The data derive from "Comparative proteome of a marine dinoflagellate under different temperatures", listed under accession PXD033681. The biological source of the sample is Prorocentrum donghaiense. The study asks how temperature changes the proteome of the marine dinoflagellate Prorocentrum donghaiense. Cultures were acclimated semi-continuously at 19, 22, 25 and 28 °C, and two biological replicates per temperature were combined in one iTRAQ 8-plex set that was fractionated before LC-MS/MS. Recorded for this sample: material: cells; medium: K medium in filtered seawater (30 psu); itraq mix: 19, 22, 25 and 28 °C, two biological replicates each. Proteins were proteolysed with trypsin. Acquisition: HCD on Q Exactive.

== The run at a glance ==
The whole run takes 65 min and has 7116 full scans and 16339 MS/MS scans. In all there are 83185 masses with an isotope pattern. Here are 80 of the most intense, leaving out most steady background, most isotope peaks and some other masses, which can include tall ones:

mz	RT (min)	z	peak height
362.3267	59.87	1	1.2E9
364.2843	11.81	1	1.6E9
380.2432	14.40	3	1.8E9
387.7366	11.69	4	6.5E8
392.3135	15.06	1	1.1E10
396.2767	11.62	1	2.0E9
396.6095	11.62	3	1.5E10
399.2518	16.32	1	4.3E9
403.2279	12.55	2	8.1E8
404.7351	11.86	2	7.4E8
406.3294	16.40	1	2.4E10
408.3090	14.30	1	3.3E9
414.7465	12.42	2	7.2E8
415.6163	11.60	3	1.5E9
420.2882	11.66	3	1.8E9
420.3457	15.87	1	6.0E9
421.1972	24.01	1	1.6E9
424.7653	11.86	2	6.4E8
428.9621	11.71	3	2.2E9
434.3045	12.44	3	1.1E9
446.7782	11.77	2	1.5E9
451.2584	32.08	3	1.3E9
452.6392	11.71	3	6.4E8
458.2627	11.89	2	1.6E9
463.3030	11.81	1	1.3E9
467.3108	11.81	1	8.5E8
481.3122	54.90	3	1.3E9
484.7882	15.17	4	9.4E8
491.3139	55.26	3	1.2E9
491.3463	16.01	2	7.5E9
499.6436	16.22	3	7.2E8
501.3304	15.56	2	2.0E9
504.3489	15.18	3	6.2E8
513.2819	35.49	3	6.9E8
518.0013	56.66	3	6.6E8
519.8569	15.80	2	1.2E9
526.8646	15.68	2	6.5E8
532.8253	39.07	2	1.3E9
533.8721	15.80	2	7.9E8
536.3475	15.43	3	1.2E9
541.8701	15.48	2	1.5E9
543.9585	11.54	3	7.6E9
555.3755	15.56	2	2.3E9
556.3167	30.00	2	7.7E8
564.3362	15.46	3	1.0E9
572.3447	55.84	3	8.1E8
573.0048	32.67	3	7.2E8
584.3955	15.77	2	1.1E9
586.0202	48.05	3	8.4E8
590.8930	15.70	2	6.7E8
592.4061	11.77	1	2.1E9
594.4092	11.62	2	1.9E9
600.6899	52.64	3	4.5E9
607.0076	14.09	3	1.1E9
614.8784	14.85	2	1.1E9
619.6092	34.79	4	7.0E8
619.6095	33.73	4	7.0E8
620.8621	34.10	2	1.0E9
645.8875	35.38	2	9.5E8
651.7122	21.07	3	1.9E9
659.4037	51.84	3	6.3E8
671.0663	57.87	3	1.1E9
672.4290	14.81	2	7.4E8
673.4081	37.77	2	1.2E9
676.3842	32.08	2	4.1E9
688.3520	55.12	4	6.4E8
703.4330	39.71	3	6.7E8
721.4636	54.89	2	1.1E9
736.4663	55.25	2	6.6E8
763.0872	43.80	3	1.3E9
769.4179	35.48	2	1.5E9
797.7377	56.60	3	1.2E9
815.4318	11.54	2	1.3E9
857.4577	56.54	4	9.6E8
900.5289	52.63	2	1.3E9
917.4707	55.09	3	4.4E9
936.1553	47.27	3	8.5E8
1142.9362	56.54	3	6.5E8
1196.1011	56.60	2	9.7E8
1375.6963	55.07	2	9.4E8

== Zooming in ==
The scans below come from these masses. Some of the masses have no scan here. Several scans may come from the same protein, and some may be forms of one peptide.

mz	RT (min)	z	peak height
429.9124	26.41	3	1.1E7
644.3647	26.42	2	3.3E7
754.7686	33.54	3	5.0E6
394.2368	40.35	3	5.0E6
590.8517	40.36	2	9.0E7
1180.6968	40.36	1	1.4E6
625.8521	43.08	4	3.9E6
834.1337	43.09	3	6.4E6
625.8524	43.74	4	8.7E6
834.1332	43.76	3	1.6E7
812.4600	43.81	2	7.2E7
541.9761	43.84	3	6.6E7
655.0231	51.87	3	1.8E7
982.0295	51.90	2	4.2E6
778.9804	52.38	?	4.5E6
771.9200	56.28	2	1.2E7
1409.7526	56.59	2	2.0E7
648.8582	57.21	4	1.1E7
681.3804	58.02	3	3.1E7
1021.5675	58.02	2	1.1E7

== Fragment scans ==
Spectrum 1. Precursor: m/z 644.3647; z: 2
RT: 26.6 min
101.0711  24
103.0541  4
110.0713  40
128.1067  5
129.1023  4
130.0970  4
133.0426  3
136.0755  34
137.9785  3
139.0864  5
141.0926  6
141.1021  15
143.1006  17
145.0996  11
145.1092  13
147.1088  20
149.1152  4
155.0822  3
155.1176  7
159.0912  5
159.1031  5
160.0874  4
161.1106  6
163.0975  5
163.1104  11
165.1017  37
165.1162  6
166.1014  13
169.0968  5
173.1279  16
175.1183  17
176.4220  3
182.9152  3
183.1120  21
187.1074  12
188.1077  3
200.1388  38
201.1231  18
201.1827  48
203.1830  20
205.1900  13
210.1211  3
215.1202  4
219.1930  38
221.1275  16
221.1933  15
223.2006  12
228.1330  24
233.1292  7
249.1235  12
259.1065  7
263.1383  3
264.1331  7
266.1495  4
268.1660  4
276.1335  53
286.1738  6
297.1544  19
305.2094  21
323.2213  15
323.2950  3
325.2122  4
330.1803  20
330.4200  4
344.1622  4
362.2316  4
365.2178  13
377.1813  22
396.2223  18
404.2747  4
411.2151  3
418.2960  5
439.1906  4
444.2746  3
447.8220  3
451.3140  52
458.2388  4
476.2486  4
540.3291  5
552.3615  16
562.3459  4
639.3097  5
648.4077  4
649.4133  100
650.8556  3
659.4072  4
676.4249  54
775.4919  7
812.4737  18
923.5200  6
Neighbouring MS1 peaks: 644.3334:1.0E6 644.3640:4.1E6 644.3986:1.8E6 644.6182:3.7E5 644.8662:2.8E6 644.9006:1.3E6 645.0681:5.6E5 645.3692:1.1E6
Candidates, best first:
- VTFQYPTK(+304.21) [confident]
Assignments: y1+ (451.3140), y2+ (552.3615), y3+ (649.4133), y4+ (812.4737), b2+ (201.1231), b4+ (476.2486), b5+ (639.3097), b2-H2O+ (183.1120), b3-H2O+ (330.1803), b4-H2O+ (458.2388), a2+ (173.1279), int(TFQ) (377.1813), int(FQY) (439.1906), imm(Q) (101.0711), imm(Y) (136.0755), whole tag (305.2094)

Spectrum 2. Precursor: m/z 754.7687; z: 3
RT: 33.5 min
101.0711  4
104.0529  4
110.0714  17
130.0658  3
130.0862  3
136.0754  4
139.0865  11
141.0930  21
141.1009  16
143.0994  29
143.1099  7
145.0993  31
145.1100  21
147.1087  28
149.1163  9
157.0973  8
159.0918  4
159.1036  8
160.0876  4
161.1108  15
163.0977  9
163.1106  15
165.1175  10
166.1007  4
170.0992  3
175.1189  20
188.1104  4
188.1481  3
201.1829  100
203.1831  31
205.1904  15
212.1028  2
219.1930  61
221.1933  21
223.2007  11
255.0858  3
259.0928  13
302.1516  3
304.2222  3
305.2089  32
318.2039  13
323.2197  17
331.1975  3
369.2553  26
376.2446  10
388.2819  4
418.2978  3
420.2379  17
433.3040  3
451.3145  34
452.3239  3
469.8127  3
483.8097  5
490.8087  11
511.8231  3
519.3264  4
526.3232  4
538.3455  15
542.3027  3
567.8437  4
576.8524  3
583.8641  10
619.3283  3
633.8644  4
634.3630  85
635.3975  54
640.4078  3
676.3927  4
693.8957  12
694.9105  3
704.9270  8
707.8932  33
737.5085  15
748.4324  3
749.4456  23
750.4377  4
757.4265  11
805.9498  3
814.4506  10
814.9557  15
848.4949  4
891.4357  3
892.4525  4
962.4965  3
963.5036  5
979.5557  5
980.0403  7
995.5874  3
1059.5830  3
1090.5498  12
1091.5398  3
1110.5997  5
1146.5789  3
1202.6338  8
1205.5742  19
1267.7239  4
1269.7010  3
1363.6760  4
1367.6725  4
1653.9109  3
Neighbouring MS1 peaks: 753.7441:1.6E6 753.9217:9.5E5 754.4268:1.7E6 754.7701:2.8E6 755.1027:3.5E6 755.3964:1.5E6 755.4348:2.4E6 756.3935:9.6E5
Candidates, best first:
- (+304.21)-K(+304.21)WGATDFVNPSK(+304.21) [confident]
Assignments: y1+ (451.3145), y2+ (538.3455), y3+ (635.3975), y3++ (318.2039), y4+ (749.4456), y5+ (848.4949), y6+ (995.5874), y7+ (1110.5997), b1+ (737.5085), b1++ (369.2553), b3++ (490.8087), b4++ (526.3232), b5++ (576.8524), b6+ (1267.7239), b6++ (634.3630), b7++ (707.8932), b8++ (757.4265), b9++ (814.4506), y1-H2O+ (433.3040), b5-H2O++ (567.8437), b8-H2O++ (748.4324), b9-NH3++ (805.9498), imm(W) (159.0918), whole tag (305.2089), b9++ isotope (814.9557)

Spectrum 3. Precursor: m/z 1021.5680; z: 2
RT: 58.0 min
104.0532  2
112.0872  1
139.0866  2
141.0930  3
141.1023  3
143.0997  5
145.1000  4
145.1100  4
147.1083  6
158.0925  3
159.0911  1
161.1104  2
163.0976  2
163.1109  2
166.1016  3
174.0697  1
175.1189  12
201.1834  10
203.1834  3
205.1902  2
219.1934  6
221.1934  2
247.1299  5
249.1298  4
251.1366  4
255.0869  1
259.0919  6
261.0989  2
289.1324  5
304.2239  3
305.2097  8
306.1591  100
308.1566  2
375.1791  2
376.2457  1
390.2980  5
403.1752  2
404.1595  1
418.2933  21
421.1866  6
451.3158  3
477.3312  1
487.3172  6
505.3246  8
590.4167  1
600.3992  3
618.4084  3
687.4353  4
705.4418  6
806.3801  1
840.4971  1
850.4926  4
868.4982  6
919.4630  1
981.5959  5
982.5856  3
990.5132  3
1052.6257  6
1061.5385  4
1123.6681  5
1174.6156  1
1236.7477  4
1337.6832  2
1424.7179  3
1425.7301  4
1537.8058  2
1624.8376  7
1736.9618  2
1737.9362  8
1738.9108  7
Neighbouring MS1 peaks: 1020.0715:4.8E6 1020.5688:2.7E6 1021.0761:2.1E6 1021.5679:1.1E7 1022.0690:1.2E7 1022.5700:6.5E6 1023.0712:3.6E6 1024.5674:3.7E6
Candidates, best first:
- (+304.21)-LSLSYIAALAAAATN(+0.98)MR [confident]
Assignments: y1+ (175.1189), y2+ (306.1591), y3+ (421.1866), y8+ (806.3801), y9+ (919.4630), y10+ (990.5132), y11+ (1061.5385), y12+ (1174.6156), y13+ (1337.6832), y14+ (1424.7179), y15+ (1537.8058), y16+ (1624.8376), b1+ (418.2933), b2+ (505.3246), b3+ (618.4084), b4+ (705.4418), b5+ (868.4982), b6+ (981.5959), b7+ (1052.6257), b8+ (1123.6681), b9+ (1236.7477), b15+ (1736.9618), y1-NH3+ (158.0925), y2-NH3+ (289.1324), y3-H2O+ (403.1752), y3-NH3+ (404.1595), b2-H2O+ (487.3172), b3-H2O+ (600.3992), b4-H2O+ (687.4353), b5-H2O+ (850.4926), a1+ (390.2980), a2+ (477.3312), a3+ (590.4167), imm(M) (104.0532), imm(R-NH3) (112.0872), whole tag (305.2097), y14+ isotope (1425.7301)

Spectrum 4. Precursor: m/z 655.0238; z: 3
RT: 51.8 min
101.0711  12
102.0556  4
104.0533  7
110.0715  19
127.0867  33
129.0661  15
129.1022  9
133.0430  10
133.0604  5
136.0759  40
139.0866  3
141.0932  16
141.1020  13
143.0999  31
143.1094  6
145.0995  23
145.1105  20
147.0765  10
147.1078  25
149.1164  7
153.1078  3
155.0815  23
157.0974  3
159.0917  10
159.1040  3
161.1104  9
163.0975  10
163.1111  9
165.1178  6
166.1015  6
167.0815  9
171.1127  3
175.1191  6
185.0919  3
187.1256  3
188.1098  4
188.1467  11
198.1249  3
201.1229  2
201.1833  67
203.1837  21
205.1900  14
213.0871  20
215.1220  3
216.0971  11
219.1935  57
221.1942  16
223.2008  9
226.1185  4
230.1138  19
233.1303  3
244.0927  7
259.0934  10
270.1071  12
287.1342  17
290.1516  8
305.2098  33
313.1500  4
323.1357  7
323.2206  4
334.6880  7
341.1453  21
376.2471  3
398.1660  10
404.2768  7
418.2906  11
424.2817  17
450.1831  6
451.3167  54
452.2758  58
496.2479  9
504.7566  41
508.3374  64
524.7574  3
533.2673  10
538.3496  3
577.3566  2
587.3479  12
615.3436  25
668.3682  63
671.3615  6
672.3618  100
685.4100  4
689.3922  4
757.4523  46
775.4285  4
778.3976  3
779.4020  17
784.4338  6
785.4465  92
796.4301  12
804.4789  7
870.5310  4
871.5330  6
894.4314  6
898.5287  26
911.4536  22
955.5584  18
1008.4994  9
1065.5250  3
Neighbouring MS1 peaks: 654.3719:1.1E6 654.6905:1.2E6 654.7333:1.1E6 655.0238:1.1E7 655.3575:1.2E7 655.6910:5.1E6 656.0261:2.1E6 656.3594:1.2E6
Candidates, best first:
- (+304.21)-FYGLLGPN(+0.98)QC(+57.02)GK(+304.21) [confident]
Assignments: y1+ (451.3167), y2+ (508.3374), y3+ (668.3682), y3++ (334.6880), y4+ (796.4301), y5+ (911.4536), y6+ (1008.4994), y6++ (504.7566), y7+ (1065.5250), y7++ (533.2673), b1+ (452.2758), b2+ (615.3436), b3+ (672.3618), b4+ (785.4465), b5+ (898.5287), b6+ (955.5584), y4-NH3+ (779.4020), y5-NH3+ (894.4314), y6-NH3++ (496.2479), y7-NH3++ (524.7574), a1+ (424.2817), a2+ (587.3479), a4+ (757.4523), a5+ (870.5310), int(GP-CO) (127.0867), int(GP) (155.0815), int(GL) (171.1127), int(PN(+0.98)-CO) (185.0919), int(PN(+0.98)) (213.0871), int(N(+0.98)Q-CO) (216.0971), int(N(+0.98)Q) (244.0927), int(GPN(+0.98)) (270.1071), int(PN(+0.98)Q) (341.1453), int(GPN(+0.98)Q) (398.1660), imm(Q) (101.0711), imm(C(cam)) (133.0430), imm(Y) (136.0759), whole tag (305.2098)

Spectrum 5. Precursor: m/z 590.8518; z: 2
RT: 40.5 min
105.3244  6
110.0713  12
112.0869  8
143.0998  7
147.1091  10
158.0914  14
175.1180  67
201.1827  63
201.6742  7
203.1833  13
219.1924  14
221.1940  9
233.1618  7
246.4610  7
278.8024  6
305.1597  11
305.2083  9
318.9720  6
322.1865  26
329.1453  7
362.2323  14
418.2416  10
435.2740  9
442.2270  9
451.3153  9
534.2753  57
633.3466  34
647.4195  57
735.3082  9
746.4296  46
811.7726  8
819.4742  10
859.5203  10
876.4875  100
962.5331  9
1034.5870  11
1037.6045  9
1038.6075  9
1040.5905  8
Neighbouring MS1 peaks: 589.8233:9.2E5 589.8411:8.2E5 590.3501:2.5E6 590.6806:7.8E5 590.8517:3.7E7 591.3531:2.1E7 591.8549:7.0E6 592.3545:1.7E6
Candidates, best first:
- (+304.21)-GGDVLIFR [confident]
Assignments: y1+ (175.1180), y2+ (322.1865), y3+ (435.2740), y5+ (647.4195), y7+ (819.4742), b1+ (362.2323), b3+ (534.2753), b4+ (633.3466), b5+ (746.4296), b6+ (859.5203), y1-NH3+ (158.0914), y2-NH3+ (305.1597), y3-NH3+ (418.2416), imm(R-NH3) (112.0869), whole tag (305.2083)

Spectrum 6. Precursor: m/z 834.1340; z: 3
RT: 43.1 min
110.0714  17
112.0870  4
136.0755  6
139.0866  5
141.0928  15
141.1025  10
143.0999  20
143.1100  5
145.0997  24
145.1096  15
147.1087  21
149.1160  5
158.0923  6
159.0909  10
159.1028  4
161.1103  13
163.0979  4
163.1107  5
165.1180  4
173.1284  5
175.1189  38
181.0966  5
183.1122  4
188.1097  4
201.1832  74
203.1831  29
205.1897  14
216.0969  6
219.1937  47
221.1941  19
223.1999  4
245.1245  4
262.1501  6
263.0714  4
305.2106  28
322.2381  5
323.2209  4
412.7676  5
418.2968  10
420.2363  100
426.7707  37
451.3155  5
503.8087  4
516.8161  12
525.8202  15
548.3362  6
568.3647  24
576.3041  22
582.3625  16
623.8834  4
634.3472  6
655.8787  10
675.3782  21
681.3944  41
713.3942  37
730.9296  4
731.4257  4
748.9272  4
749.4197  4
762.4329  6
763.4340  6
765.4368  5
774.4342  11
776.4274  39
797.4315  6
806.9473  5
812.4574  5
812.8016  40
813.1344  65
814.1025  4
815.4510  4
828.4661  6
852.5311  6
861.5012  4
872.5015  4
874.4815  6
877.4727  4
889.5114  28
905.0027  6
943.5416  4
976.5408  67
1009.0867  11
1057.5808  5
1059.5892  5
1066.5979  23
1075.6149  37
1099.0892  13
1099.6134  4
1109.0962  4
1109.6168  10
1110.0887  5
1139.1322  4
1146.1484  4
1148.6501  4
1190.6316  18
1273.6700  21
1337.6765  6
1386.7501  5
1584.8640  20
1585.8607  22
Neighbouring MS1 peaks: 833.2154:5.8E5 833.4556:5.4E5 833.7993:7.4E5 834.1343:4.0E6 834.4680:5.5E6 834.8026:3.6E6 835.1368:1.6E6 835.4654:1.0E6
Candidates, best first:
- (+304.21)-DK(+304.21)PTIM(+15.99)DVSLTVSQVSR [confident]
Assignments: y1+ (175.1189), y2+ (262.1501), y5+ (576.3041), y6+ (675.3782), y7+ (776.4274), y8+ (889.5114), y9+ (976.5408), y10+ (1075.6149), y11+ (1190.6316), y12+ (1337.6765), b1+ (420.2363), b2+ (852.5311), b2++ (426.7707), b4++ (525.8202), b5++ (582.3625), b6++ (655.8787), b7++ (713.3942), y1-NH3+ (158.0923), y2-NH3+ (245.1245), y10-H2O+ (1057.5808), y12-CH4SO+ (1273.6700), y13-CH4SO+ (1386.7501), b4-H2O++ (516.8161), b9-H2O++ (797.4315), b11-NH3++ (905.0027), parent-CH4SO+++ (812.8016), parent-NH3+++ (828.4661), imm(R-NH3) (112.0870), whole tag (305.2106), parent-CH4SO+++ isotope (813.1344)

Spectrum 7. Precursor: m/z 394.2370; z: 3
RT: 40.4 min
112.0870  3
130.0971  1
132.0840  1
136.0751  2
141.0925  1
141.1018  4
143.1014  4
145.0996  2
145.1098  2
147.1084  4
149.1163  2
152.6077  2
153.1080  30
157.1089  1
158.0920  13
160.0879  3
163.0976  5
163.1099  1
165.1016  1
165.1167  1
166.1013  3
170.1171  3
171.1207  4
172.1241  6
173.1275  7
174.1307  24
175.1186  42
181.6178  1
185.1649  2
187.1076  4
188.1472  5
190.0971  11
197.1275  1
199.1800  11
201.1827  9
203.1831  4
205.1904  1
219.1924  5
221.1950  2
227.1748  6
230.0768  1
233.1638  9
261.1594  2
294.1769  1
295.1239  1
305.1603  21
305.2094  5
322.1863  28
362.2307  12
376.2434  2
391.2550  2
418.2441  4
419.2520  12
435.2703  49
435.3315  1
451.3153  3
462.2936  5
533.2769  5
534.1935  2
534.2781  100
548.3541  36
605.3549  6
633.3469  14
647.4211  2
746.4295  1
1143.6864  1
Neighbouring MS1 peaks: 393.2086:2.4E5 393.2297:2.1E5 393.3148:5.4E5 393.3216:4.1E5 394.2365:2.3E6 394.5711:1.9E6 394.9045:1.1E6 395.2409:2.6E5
Same neutral mass as scan 5, in a different charge state and at about the same time. The peaks in common include scan 5's b1+, b3+, b4+, b5+, y1+, y2+, y3+ and y5+.
Candidates, best first:
- (+304.21)-GGDVLIFR [confident]
Assignments: y1+ (175.1186), y2+ (322.1863), y3+ (435.2703), y4+ (548.3541), y5+ (647.4211), b1+ (362.2307), b2+ (419.2520), b3+ (534.2781), b4+ (633.3469), b5+ (746.4295), y1-H2O+ (157.1089), y1-NH3+ (158.0920), y2-NH3+ (305.1603), y3-NH3+ (418.2441), a2+ (391.2550), a4+ (605.3549), int(LI-CO) (199.1800), int(LI) (227.1748), int(IF-CO) (233.1638), int(IF) (261.1594), imm(R-NH3) (112.0870), whole tag (305.2094)

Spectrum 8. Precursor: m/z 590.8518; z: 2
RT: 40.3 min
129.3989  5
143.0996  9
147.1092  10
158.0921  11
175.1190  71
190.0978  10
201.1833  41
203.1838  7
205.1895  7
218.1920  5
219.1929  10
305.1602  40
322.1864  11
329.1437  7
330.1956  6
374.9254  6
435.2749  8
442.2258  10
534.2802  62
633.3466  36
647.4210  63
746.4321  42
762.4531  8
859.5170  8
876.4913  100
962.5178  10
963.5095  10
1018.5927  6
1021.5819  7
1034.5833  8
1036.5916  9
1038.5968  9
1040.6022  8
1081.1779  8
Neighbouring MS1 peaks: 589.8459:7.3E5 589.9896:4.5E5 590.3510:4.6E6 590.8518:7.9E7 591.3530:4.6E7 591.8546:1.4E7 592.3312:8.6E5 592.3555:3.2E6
Same precursor as scan 5 and at about the same time. The peaks in common include scan 5's b3+, b4+, b5+, b6+, y1+, y2+, y3+ and y5+.
Candidates, best first:
- (+304.21)-GGDVLIFR [confident]
Assignments: y1+ (175.1190), y2+ (322.1864), y3+ (435.2749), y5+ (647.4210), y6+ (762.4531), b3+ (534.2802), b4+ (633.3466), b5+ (746.4321), b6+ (859.5170), y1-NH3+ (158.0921), y2-NH3+ (305.1602)

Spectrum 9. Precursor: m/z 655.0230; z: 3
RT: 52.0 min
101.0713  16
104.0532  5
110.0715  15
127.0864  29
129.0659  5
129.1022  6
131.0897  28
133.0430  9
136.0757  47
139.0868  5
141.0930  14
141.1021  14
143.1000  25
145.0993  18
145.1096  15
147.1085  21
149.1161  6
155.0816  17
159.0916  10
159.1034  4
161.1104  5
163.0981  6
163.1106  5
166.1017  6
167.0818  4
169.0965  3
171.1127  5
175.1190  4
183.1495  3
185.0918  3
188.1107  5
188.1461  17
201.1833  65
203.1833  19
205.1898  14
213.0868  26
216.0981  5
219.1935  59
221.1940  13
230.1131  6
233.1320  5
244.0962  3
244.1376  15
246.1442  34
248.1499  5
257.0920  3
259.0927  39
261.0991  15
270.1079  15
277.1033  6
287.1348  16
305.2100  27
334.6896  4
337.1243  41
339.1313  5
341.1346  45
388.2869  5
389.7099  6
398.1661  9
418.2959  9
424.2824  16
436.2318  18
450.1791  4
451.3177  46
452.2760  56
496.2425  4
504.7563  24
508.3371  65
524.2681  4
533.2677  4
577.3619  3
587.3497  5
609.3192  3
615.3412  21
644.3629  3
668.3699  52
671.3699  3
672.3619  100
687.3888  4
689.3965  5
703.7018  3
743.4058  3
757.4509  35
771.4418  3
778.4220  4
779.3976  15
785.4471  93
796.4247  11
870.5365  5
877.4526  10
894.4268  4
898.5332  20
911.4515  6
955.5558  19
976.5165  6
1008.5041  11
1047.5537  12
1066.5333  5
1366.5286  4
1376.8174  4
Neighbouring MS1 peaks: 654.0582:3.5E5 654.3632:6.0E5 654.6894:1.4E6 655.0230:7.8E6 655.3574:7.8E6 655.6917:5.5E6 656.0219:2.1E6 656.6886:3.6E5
Same precursor as scan 4 and at about the same time. Recurring here: scan 4's y2+, y3+, y3++, y4+, y5+, y6+, y6++ and y7++.
Candidates, best first:
- (+304.21)-FYGLLGPN(+0.98)QC(+57.02)GK(+304.21) [confident]
Assignments: y1+ (451.3177), y2+ (508.3371), y3+ (668.3699), y3++ (334.6896), y4+ (796.4247), y5+ (911.4515), y6+ (1008.5041), y6++ (504.7563), y7++ (533.2677), b1+ (452.2760), b2+ (615.3412), b3+ (672.3619), b4+ (785.4471), b5+ (898.5332), b6+ (955.5558), y4-NH3+ (779.3976), y5-NH3+ (894.4268), y6-NH3++ (496.2425), a1+ (424.2824), a2+ (587.3497), a3+ (644.3629), a4+ (757.4509), a5+ (870.5365), int(GPN(+0.98)) (270.1079), int(GPN(+0.98)Q) (398.1661), imm(Q) (101.0713), imm(C(cam)) (133.0430), imm(Y) (136.0757), whole tag (305.2100)

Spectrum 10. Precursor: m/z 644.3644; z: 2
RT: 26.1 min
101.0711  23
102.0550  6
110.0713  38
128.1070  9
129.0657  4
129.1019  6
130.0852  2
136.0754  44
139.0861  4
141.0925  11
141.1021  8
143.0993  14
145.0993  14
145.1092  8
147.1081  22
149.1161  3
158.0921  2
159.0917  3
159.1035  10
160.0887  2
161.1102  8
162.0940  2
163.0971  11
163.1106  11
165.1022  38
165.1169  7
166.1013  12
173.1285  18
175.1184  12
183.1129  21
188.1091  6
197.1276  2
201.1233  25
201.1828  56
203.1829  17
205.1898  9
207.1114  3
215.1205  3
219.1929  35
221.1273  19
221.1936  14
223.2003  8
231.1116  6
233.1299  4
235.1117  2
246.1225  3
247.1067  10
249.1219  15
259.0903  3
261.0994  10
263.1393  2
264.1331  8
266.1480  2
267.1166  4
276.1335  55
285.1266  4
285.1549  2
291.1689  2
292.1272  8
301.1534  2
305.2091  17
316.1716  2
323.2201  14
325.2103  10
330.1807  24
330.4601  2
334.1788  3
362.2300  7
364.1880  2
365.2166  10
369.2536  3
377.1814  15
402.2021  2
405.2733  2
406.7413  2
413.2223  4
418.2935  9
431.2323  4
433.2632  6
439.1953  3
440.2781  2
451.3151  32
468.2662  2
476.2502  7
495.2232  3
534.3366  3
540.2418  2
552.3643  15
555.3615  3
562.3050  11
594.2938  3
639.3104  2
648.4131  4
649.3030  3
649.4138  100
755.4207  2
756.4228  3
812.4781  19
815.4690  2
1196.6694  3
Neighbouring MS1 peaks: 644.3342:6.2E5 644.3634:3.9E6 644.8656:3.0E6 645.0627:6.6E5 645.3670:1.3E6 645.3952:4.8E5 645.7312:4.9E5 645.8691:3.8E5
The same precursor as scan 1. The peaks in common include that scan's b2+, b4+, b5+, y1+, y2+, y3+ and y4+.
Candidates, best first:
- VTFQYPTK(+304.21) [confident]
Assignments: y1+ (451.3151), y2+ (552.3643), y3+ (649.4138), y4+ (812.4781), y4++ (406.7413), b2+ (201.1233), b4+ (476.2502), b5+ (639.3104), b2-H2O+ (183.1129), b3-H2O+ (330.1807), a2+ (173.1285), int(TFQ) (377.1814), int(FQY) (439.1953), int(TFQY) (540.2418), imm(Q) (101.0711), imm(Y) (136.0754), whole tag (305.2091)

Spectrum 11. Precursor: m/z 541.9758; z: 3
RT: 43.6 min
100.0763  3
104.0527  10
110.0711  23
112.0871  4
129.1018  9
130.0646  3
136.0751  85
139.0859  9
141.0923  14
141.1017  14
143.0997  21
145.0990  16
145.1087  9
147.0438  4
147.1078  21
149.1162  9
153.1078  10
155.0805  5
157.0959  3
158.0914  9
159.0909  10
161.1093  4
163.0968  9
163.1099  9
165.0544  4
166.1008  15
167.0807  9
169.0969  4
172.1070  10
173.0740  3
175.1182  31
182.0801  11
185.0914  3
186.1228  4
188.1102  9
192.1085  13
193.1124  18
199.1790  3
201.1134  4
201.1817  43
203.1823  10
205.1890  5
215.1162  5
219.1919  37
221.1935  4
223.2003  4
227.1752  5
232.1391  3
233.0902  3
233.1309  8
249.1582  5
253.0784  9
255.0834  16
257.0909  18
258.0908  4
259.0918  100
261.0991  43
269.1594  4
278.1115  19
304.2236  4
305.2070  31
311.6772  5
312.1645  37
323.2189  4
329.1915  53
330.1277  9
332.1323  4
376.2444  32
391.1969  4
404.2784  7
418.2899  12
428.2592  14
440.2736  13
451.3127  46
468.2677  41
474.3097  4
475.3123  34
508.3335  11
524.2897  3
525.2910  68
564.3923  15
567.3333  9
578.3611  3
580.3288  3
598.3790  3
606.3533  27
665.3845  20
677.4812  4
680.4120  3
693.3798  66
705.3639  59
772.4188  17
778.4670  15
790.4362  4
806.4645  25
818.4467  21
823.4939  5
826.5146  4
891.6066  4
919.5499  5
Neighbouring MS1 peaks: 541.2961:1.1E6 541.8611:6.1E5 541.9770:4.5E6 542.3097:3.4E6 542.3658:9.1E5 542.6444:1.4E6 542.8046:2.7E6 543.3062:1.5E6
Candidates, best first:
- (+304.21)-YGPAIIYNVPGR [confident]
Assignments: y1+ (175.1182), y2+ (232.1391), y3+ (329.1915), y4+ (428.2592), y6+ (705.3639), y7+ (818.4467), b2+ (525.2910), b4+ (693.3798), b5+ (806.4645), b6+ (919.5499), y1-NH3+ (158.0914), y3-NH3+ (312.1645), a1+ (440.2736), a4+ (665.3845), a5+ (778.4670), int(IYN) (391.1969), imm(R-NH3) (112.0871), imm(Y) (136.0751)

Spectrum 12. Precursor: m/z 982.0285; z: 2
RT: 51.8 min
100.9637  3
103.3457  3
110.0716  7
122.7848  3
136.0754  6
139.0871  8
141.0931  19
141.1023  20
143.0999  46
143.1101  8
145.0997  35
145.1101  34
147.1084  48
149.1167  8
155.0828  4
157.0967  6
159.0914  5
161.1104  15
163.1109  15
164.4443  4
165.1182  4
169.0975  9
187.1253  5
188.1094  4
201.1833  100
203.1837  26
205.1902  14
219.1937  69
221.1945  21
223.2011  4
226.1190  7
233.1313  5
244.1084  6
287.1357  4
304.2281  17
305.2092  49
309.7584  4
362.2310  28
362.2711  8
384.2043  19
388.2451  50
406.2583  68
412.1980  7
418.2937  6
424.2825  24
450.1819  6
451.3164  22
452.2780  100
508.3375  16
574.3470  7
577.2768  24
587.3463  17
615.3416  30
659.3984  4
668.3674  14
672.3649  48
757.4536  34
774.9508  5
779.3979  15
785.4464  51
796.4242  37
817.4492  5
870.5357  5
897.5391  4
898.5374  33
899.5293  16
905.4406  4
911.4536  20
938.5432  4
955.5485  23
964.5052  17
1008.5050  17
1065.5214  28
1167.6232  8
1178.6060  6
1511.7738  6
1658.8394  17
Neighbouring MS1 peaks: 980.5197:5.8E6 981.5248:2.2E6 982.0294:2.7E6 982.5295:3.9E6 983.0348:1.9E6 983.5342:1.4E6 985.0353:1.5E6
Same neutral mass as scan 9, in a different charge state and at about the same time. Shared peaks include that scan's b5+, b6+, y1+, y2+, y3+, y4+, y5+ and y6+.
Candidates, best first:
- (+304.21)-FYGLLGPN(+0.98)QC(+57.02)GK(+304.21) [confident]
Assignments: y1+ (451.3164), y2+ (508.3375), y3+ (668.3674), y4+ (796.4242), y5+ (911.4536), y6+ (1008.5050), y7+ (1065.5214), y8+ (1178.6060), y11+ (1511.7738), b1+ (452.2780), b2+ (615.3416), b3+ (672.3649), b4+ (785.4464), b5+ (898.5374), b6+ (955.5485), b8+ (1167.6232), y4-NH3+ (779.3979), a1+ (424.2825), a2+ (587.3463), a4+ (757.4536), a5+ (870.5357), imm(Y) (136.0754), whole tag (305.2092)

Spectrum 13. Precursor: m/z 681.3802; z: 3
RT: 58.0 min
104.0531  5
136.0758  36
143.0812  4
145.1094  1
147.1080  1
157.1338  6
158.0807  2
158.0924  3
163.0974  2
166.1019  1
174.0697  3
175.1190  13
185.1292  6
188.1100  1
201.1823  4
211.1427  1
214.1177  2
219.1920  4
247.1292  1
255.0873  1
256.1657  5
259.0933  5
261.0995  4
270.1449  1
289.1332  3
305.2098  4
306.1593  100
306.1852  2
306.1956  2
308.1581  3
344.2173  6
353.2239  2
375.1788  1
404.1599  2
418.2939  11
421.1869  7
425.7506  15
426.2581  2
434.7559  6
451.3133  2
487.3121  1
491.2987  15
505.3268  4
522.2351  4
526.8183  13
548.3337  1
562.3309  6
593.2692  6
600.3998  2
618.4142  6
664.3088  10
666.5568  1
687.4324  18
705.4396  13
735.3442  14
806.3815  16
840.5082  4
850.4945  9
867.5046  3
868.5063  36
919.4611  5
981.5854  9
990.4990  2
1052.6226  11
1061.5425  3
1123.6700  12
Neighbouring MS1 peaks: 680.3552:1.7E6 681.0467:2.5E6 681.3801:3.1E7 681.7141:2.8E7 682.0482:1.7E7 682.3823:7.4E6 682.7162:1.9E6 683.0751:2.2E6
Same neutral mass as scan 3, at another charge and at about the same time. Shared peaks include that scan's b8+, y1+, y2+, y3+, y8+, y9+, y10+ and y11+.
Candidates, best first:
- (+304.21)-LSLSYIAALAAAATN(+0.98)MR [confident]
Assignments: y1+ (175.1190), y2+ (306.1593), y3+ (421.1869), y4+ (522.2351), y5+ (593.2692), y6+ (664.3088), y7+ (735.3442), y8+ (806.3815), y9+ (919.4611), y10+ (990.4990), y11+ (1061.5425), b1+ (418.2939), b2+ (505.3268), b3+ (618.4142), b4+ (705.4396), b5+ (868.5063), b6+ (981.5854), b7+ (1052.6226), b8+ (1123.6700), y1-NH3+ (158.0924), y2-NH3+ (289.1332), y3-NH3+ (404.1599), b2-H2O+ (487.3121), b3-H2O+ (600.3998), b4-H2O+ (687.4324), b5-H2O+ (850.4945), a5+ (840.5082), int(AA) (143.0812), int(IA-CO) (157.1338), int(IA) (185.1292), int(AAA) (214.1177), int(IAA) (256.1657), imm(M) (104.0531), imm(Y) (136.0758), whole tag (305.2098)

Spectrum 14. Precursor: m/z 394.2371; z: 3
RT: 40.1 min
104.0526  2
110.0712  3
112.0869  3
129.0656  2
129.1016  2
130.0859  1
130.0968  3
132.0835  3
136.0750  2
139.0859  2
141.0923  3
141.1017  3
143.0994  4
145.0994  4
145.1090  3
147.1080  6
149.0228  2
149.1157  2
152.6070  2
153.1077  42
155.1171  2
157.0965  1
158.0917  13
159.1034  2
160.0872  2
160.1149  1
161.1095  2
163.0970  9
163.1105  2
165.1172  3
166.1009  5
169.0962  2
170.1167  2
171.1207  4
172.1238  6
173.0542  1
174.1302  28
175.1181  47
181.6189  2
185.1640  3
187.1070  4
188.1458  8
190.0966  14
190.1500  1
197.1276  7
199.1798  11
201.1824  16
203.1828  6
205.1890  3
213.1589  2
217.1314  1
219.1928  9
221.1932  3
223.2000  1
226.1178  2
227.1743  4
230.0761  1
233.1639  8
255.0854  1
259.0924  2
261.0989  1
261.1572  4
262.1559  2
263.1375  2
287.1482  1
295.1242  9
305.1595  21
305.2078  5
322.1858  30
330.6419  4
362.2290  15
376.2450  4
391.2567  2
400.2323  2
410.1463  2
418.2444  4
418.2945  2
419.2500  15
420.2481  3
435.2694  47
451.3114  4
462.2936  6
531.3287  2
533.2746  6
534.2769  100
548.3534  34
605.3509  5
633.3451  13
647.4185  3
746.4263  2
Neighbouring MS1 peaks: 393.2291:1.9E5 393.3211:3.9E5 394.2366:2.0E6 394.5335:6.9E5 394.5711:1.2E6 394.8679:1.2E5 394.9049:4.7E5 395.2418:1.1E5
The same precursor as scan 7 and at about the same time. Recurring here: that scan's b3+, b4+, b5+, y1+, y2+, y3+, y4+ and y5+.
Candidates, best first:
- (+304.21)-GGDVLIFR [confident]
Assignments: y1+ (175.1181), y2+ (322.1858), y3+ (435.2694), y4+ (548.3534), y5+ (647.4185), b1+ (362.2290), b2+ (419.2500), b3+ (534.2769), b4+ (633.3451), b5+ (746.4263), y1-NH3+ (158.0917), y2-NH3+ (305.1595), y3-NH3+ (418.2444), y4-NH3+ (531.3287), a2+ (391.2567), a4+ (605.3509), int(GD) (173.0542), int(VL-CO) (185.1640), int(LI-CO) (199.1798), int(VL) (213.1589), int(LI) (227.1743), int(IF-CO) (233.1639), int(IF) (261.1572), imm(R-NH3) (112.0869), whole tag (305.2078)

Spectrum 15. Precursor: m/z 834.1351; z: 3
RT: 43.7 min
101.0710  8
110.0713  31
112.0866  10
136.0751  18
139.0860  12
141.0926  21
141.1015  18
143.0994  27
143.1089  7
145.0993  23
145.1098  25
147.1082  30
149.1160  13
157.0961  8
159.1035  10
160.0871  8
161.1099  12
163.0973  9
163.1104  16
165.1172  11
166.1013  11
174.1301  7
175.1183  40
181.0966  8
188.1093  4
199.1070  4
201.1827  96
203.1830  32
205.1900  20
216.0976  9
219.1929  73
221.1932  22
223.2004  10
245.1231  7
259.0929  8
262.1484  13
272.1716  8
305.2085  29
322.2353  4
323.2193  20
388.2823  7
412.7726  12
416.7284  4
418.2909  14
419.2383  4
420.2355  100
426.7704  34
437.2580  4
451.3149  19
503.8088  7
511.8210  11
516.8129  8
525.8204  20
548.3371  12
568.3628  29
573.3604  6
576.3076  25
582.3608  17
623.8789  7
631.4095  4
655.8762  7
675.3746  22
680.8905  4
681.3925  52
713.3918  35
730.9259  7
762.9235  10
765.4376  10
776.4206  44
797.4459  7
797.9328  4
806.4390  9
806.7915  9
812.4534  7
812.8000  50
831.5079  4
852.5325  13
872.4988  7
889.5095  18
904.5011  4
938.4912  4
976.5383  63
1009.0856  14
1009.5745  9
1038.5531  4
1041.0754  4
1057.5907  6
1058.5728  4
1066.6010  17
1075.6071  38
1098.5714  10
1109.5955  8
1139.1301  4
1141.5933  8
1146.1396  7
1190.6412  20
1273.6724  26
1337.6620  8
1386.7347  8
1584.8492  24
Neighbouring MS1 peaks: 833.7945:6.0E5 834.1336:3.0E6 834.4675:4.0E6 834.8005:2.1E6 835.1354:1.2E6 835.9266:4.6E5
Same precursor as scan 6. Recurring here: that scan's y5+, y6+, y7+, y8+, y9+, y10+, y11+ and y12+.
Candidates, best first:
- (+304.21)-DK(+304.21)PTIM(+15.99)DVSLTVSQVSR [confident]
Assignments: y1+ (175.1183), y2+ (262.1484), y5+ (576.3076), y6+ (675.3746), y7+ (776.4206), y8+ (889.5095), y9+ (976.5383), y10+ (1075.6071), y11+ (1190.6412), y12+ (1337.6620), y16++ (1041.0754), b1+ (420.2355), b2+ (852.5325), b2++ (426.7704), b4++ (525.8204), b5++ (582.3608), b6++ (655.8762), b7++ (713.3918), b8++ (762.9235), b9++ (806.4390), y2-NH3+ (245.1231), y10-H2O+ (1057.5907), y10-NH3+ (1058.5728), y12-CH4SO+ (1273.6724), y15-CH4SO+ (1584.8492), b4-H2O++ (516.8129), b5-H2O++ (573.3604), b9-H2O++ (797.4459), b9-NH3++ (797.9328), b11-H2O++ (904.5011), parent-CH4SO+++ (812.8000), imm(Q) (101.0710), imm(R-NH3) (112.0866), whole tag (305.2085)

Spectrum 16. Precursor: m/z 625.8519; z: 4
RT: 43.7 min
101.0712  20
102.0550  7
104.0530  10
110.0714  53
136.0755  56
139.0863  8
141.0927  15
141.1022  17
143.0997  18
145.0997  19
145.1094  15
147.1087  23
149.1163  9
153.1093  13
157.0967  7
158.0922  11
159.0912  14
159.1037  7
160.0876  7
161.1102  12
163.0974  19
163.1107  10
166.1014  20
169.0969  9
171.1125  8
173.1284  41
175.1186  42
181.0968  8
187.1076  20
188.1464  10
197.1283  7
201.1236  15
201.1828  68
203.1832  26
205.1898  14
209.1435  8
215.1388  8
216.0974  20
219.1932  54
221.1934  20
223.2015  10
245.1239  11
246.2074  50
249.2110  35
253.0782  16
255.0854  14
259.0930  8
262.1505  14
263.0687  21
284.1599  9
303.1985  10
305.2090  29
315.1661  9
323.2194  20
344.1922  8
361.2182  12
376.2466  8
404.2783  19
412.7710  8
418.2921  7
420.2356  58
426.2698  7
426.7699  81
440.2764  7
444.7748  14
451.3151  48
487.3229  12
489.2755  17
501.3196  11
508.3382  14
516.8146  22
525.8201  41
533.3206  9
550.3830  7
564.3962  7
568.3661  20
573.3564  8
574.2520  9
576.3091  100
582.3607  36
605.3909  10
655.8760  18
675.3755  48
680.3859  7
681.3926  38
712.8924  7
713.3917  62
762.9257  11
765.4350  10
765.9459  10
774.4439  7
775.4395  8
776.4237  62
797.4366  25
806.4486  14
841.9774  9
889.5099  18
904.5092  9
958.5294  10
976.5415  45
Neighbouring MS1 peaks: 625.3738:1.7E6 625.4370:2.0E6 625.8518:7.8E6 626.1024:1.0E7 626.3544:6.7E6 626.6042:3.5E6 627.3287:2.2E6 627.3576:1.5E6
Same neutral mass as scan 6, at another charge. Recurring here: scan 6's b7++, y1+, y2+, y5+, y6+, y7+, y8+ and y9+.
Candidates, best first:
- (+304.21)-DK(+304.21)PTIM(+15.99)DVSLTVSQVSR [confident]
Assignments: y1+ (175.1186), y2+ (262.1505), y3+ (361.2182), y4+ (489.2755), y5+ (576.3091), y6+ (675.3755), y7+ (776.4237), y8+ (889.5099), y9+ (976.5415), b1+ (420.2356), b2++ (426.7699), b4++ (525.8201), b5++ (582.3607), b6++ (655.8760), b7++ (713.3917), b8++ (762.9257), b9++ (806.4486), y1-NH3+ (158.0922), y2-NH3+ (245.1239), y3-NH3+ (344.1922), y9-H2O+ (958.5294), b4-H2O++ (516.8146), b5-H2O++ (573.3564), b9-H2O++ (797.4366), b11-H2O++ (904.5092), int(VSQ) (315.1661), int(PTIM(+15.99)D) (574.2520), imm(Q) (101.0712), imm(M) (104.0530), whole tag (305.2090)

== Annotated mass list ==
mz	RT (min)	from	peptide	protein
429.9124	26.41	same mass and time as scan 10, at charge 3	VTFQYPTK(+304.21)	ABC transporter domain-containing protein (A0ABN9RVK7)
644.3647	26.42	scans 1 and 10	VTFQYPTK(+304.21)	ABC transporter domain-containing protein (A0ABN9RVK7)
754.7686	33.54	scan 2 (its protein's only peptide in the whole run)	(+304.21)-K(+304.21)WGATDFVNPSK(+304.21)	S-(hydroxymethyl)glutathione dehydrogenase (A0ABN9RUG4) (rests on one peptide)
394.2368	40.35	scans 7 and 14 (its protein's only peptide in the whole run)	(+304.21)-GGDVLIFR	peptidylprolyl isomerase (A0ABN9VK20) (rests on one peptide)
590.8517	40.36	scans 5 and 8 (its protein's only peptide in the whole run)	(+304.21)-GGDVLIFR	peptidylprolyl isomerase (A0ABN9VK20) (rests on one peptide)
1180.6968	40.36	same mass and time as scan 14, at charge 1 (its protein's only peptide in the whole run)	(+304.21)-GGDVLIFR	peptidylprolyl isomerase (A0ABN9VK20) (rests on one peptide)
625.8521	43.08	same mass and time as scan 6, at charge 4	(+304.21)-DK(+304.21)PTIM(+15.99)DVSLTVSQVSR	ABC transporter domain-containing protein (A0ABN9RVK7)
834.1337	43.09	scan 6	(+304.21)-DK(+304.21)PTIM(+15.99)DVSLTVSQVSR	ABC transporter domain-containing protein (A0ABN9RVK7)
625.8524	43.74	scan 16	(+304.21)-DK(+304.21)PTIM(+15.99)DVSLTVSQVSR	ABC transporter domain-containing protein (A0ABN9RVK7)
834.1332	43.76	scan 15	(+304.21)-DK(+304.21)PTIM(+15.99)DVSLTVSQVSR	ABC transporter domain-containing protein (A0ABN9RVK7)
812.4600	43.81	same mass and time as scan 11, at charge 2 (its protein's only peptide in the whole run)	(+304.21)-YGPAIIYNVPGR	4-hydroxy-tetrahydrodipicolinate synthase (A0ABN9U3T9) (rests on one peptide)
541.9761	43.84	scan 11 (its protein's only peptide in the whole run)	(+304.21)-YGPAIIYNVPGR	4-hydroxy-tetrahydrodipicolinate synthase (A0ABN9U3T9) (rests on one peptide)
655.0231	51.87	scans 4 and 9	(+304.21)-FYGLLGPN(+0.98)QC(+57.02)GK(+304.21)	ABC transporter domain-containing protein (A0ABN9RVK7)
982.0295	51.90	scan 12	(+304.21)-FYGLLGPN(+0.98)QC(+57.02)GK(+304.21)	ABC transporter domain-containing protein (A0ABN9RVK7)
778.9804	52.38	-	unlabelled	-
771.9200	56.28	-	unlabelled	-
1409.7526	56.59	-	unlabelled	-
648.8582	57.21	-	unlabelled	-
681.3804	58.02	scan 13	(+304.21)-LSLSYIAALAAAATN(+0.98)MR	ABC transporter domain-containing protein (A0ABN9RVK7)
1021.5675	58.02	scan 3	(+304.21)-LSLSYIAALAAAATN(+0.98)MR	ABC transporter domain-containing protein (A0ABN9RVK7)

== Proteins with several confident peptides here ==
- Scans 1, 3, 4, 6, 9, 10, 12, 13, 15 and 16: 4 peptides of ABC transporter domain-containing protein (PCOR1329_LOCUS23944, A0ABN9RVK7, Prorocentrum cordatum). These scans cover residues 307-323, 398-409 and 643-667 of its 1042 residues.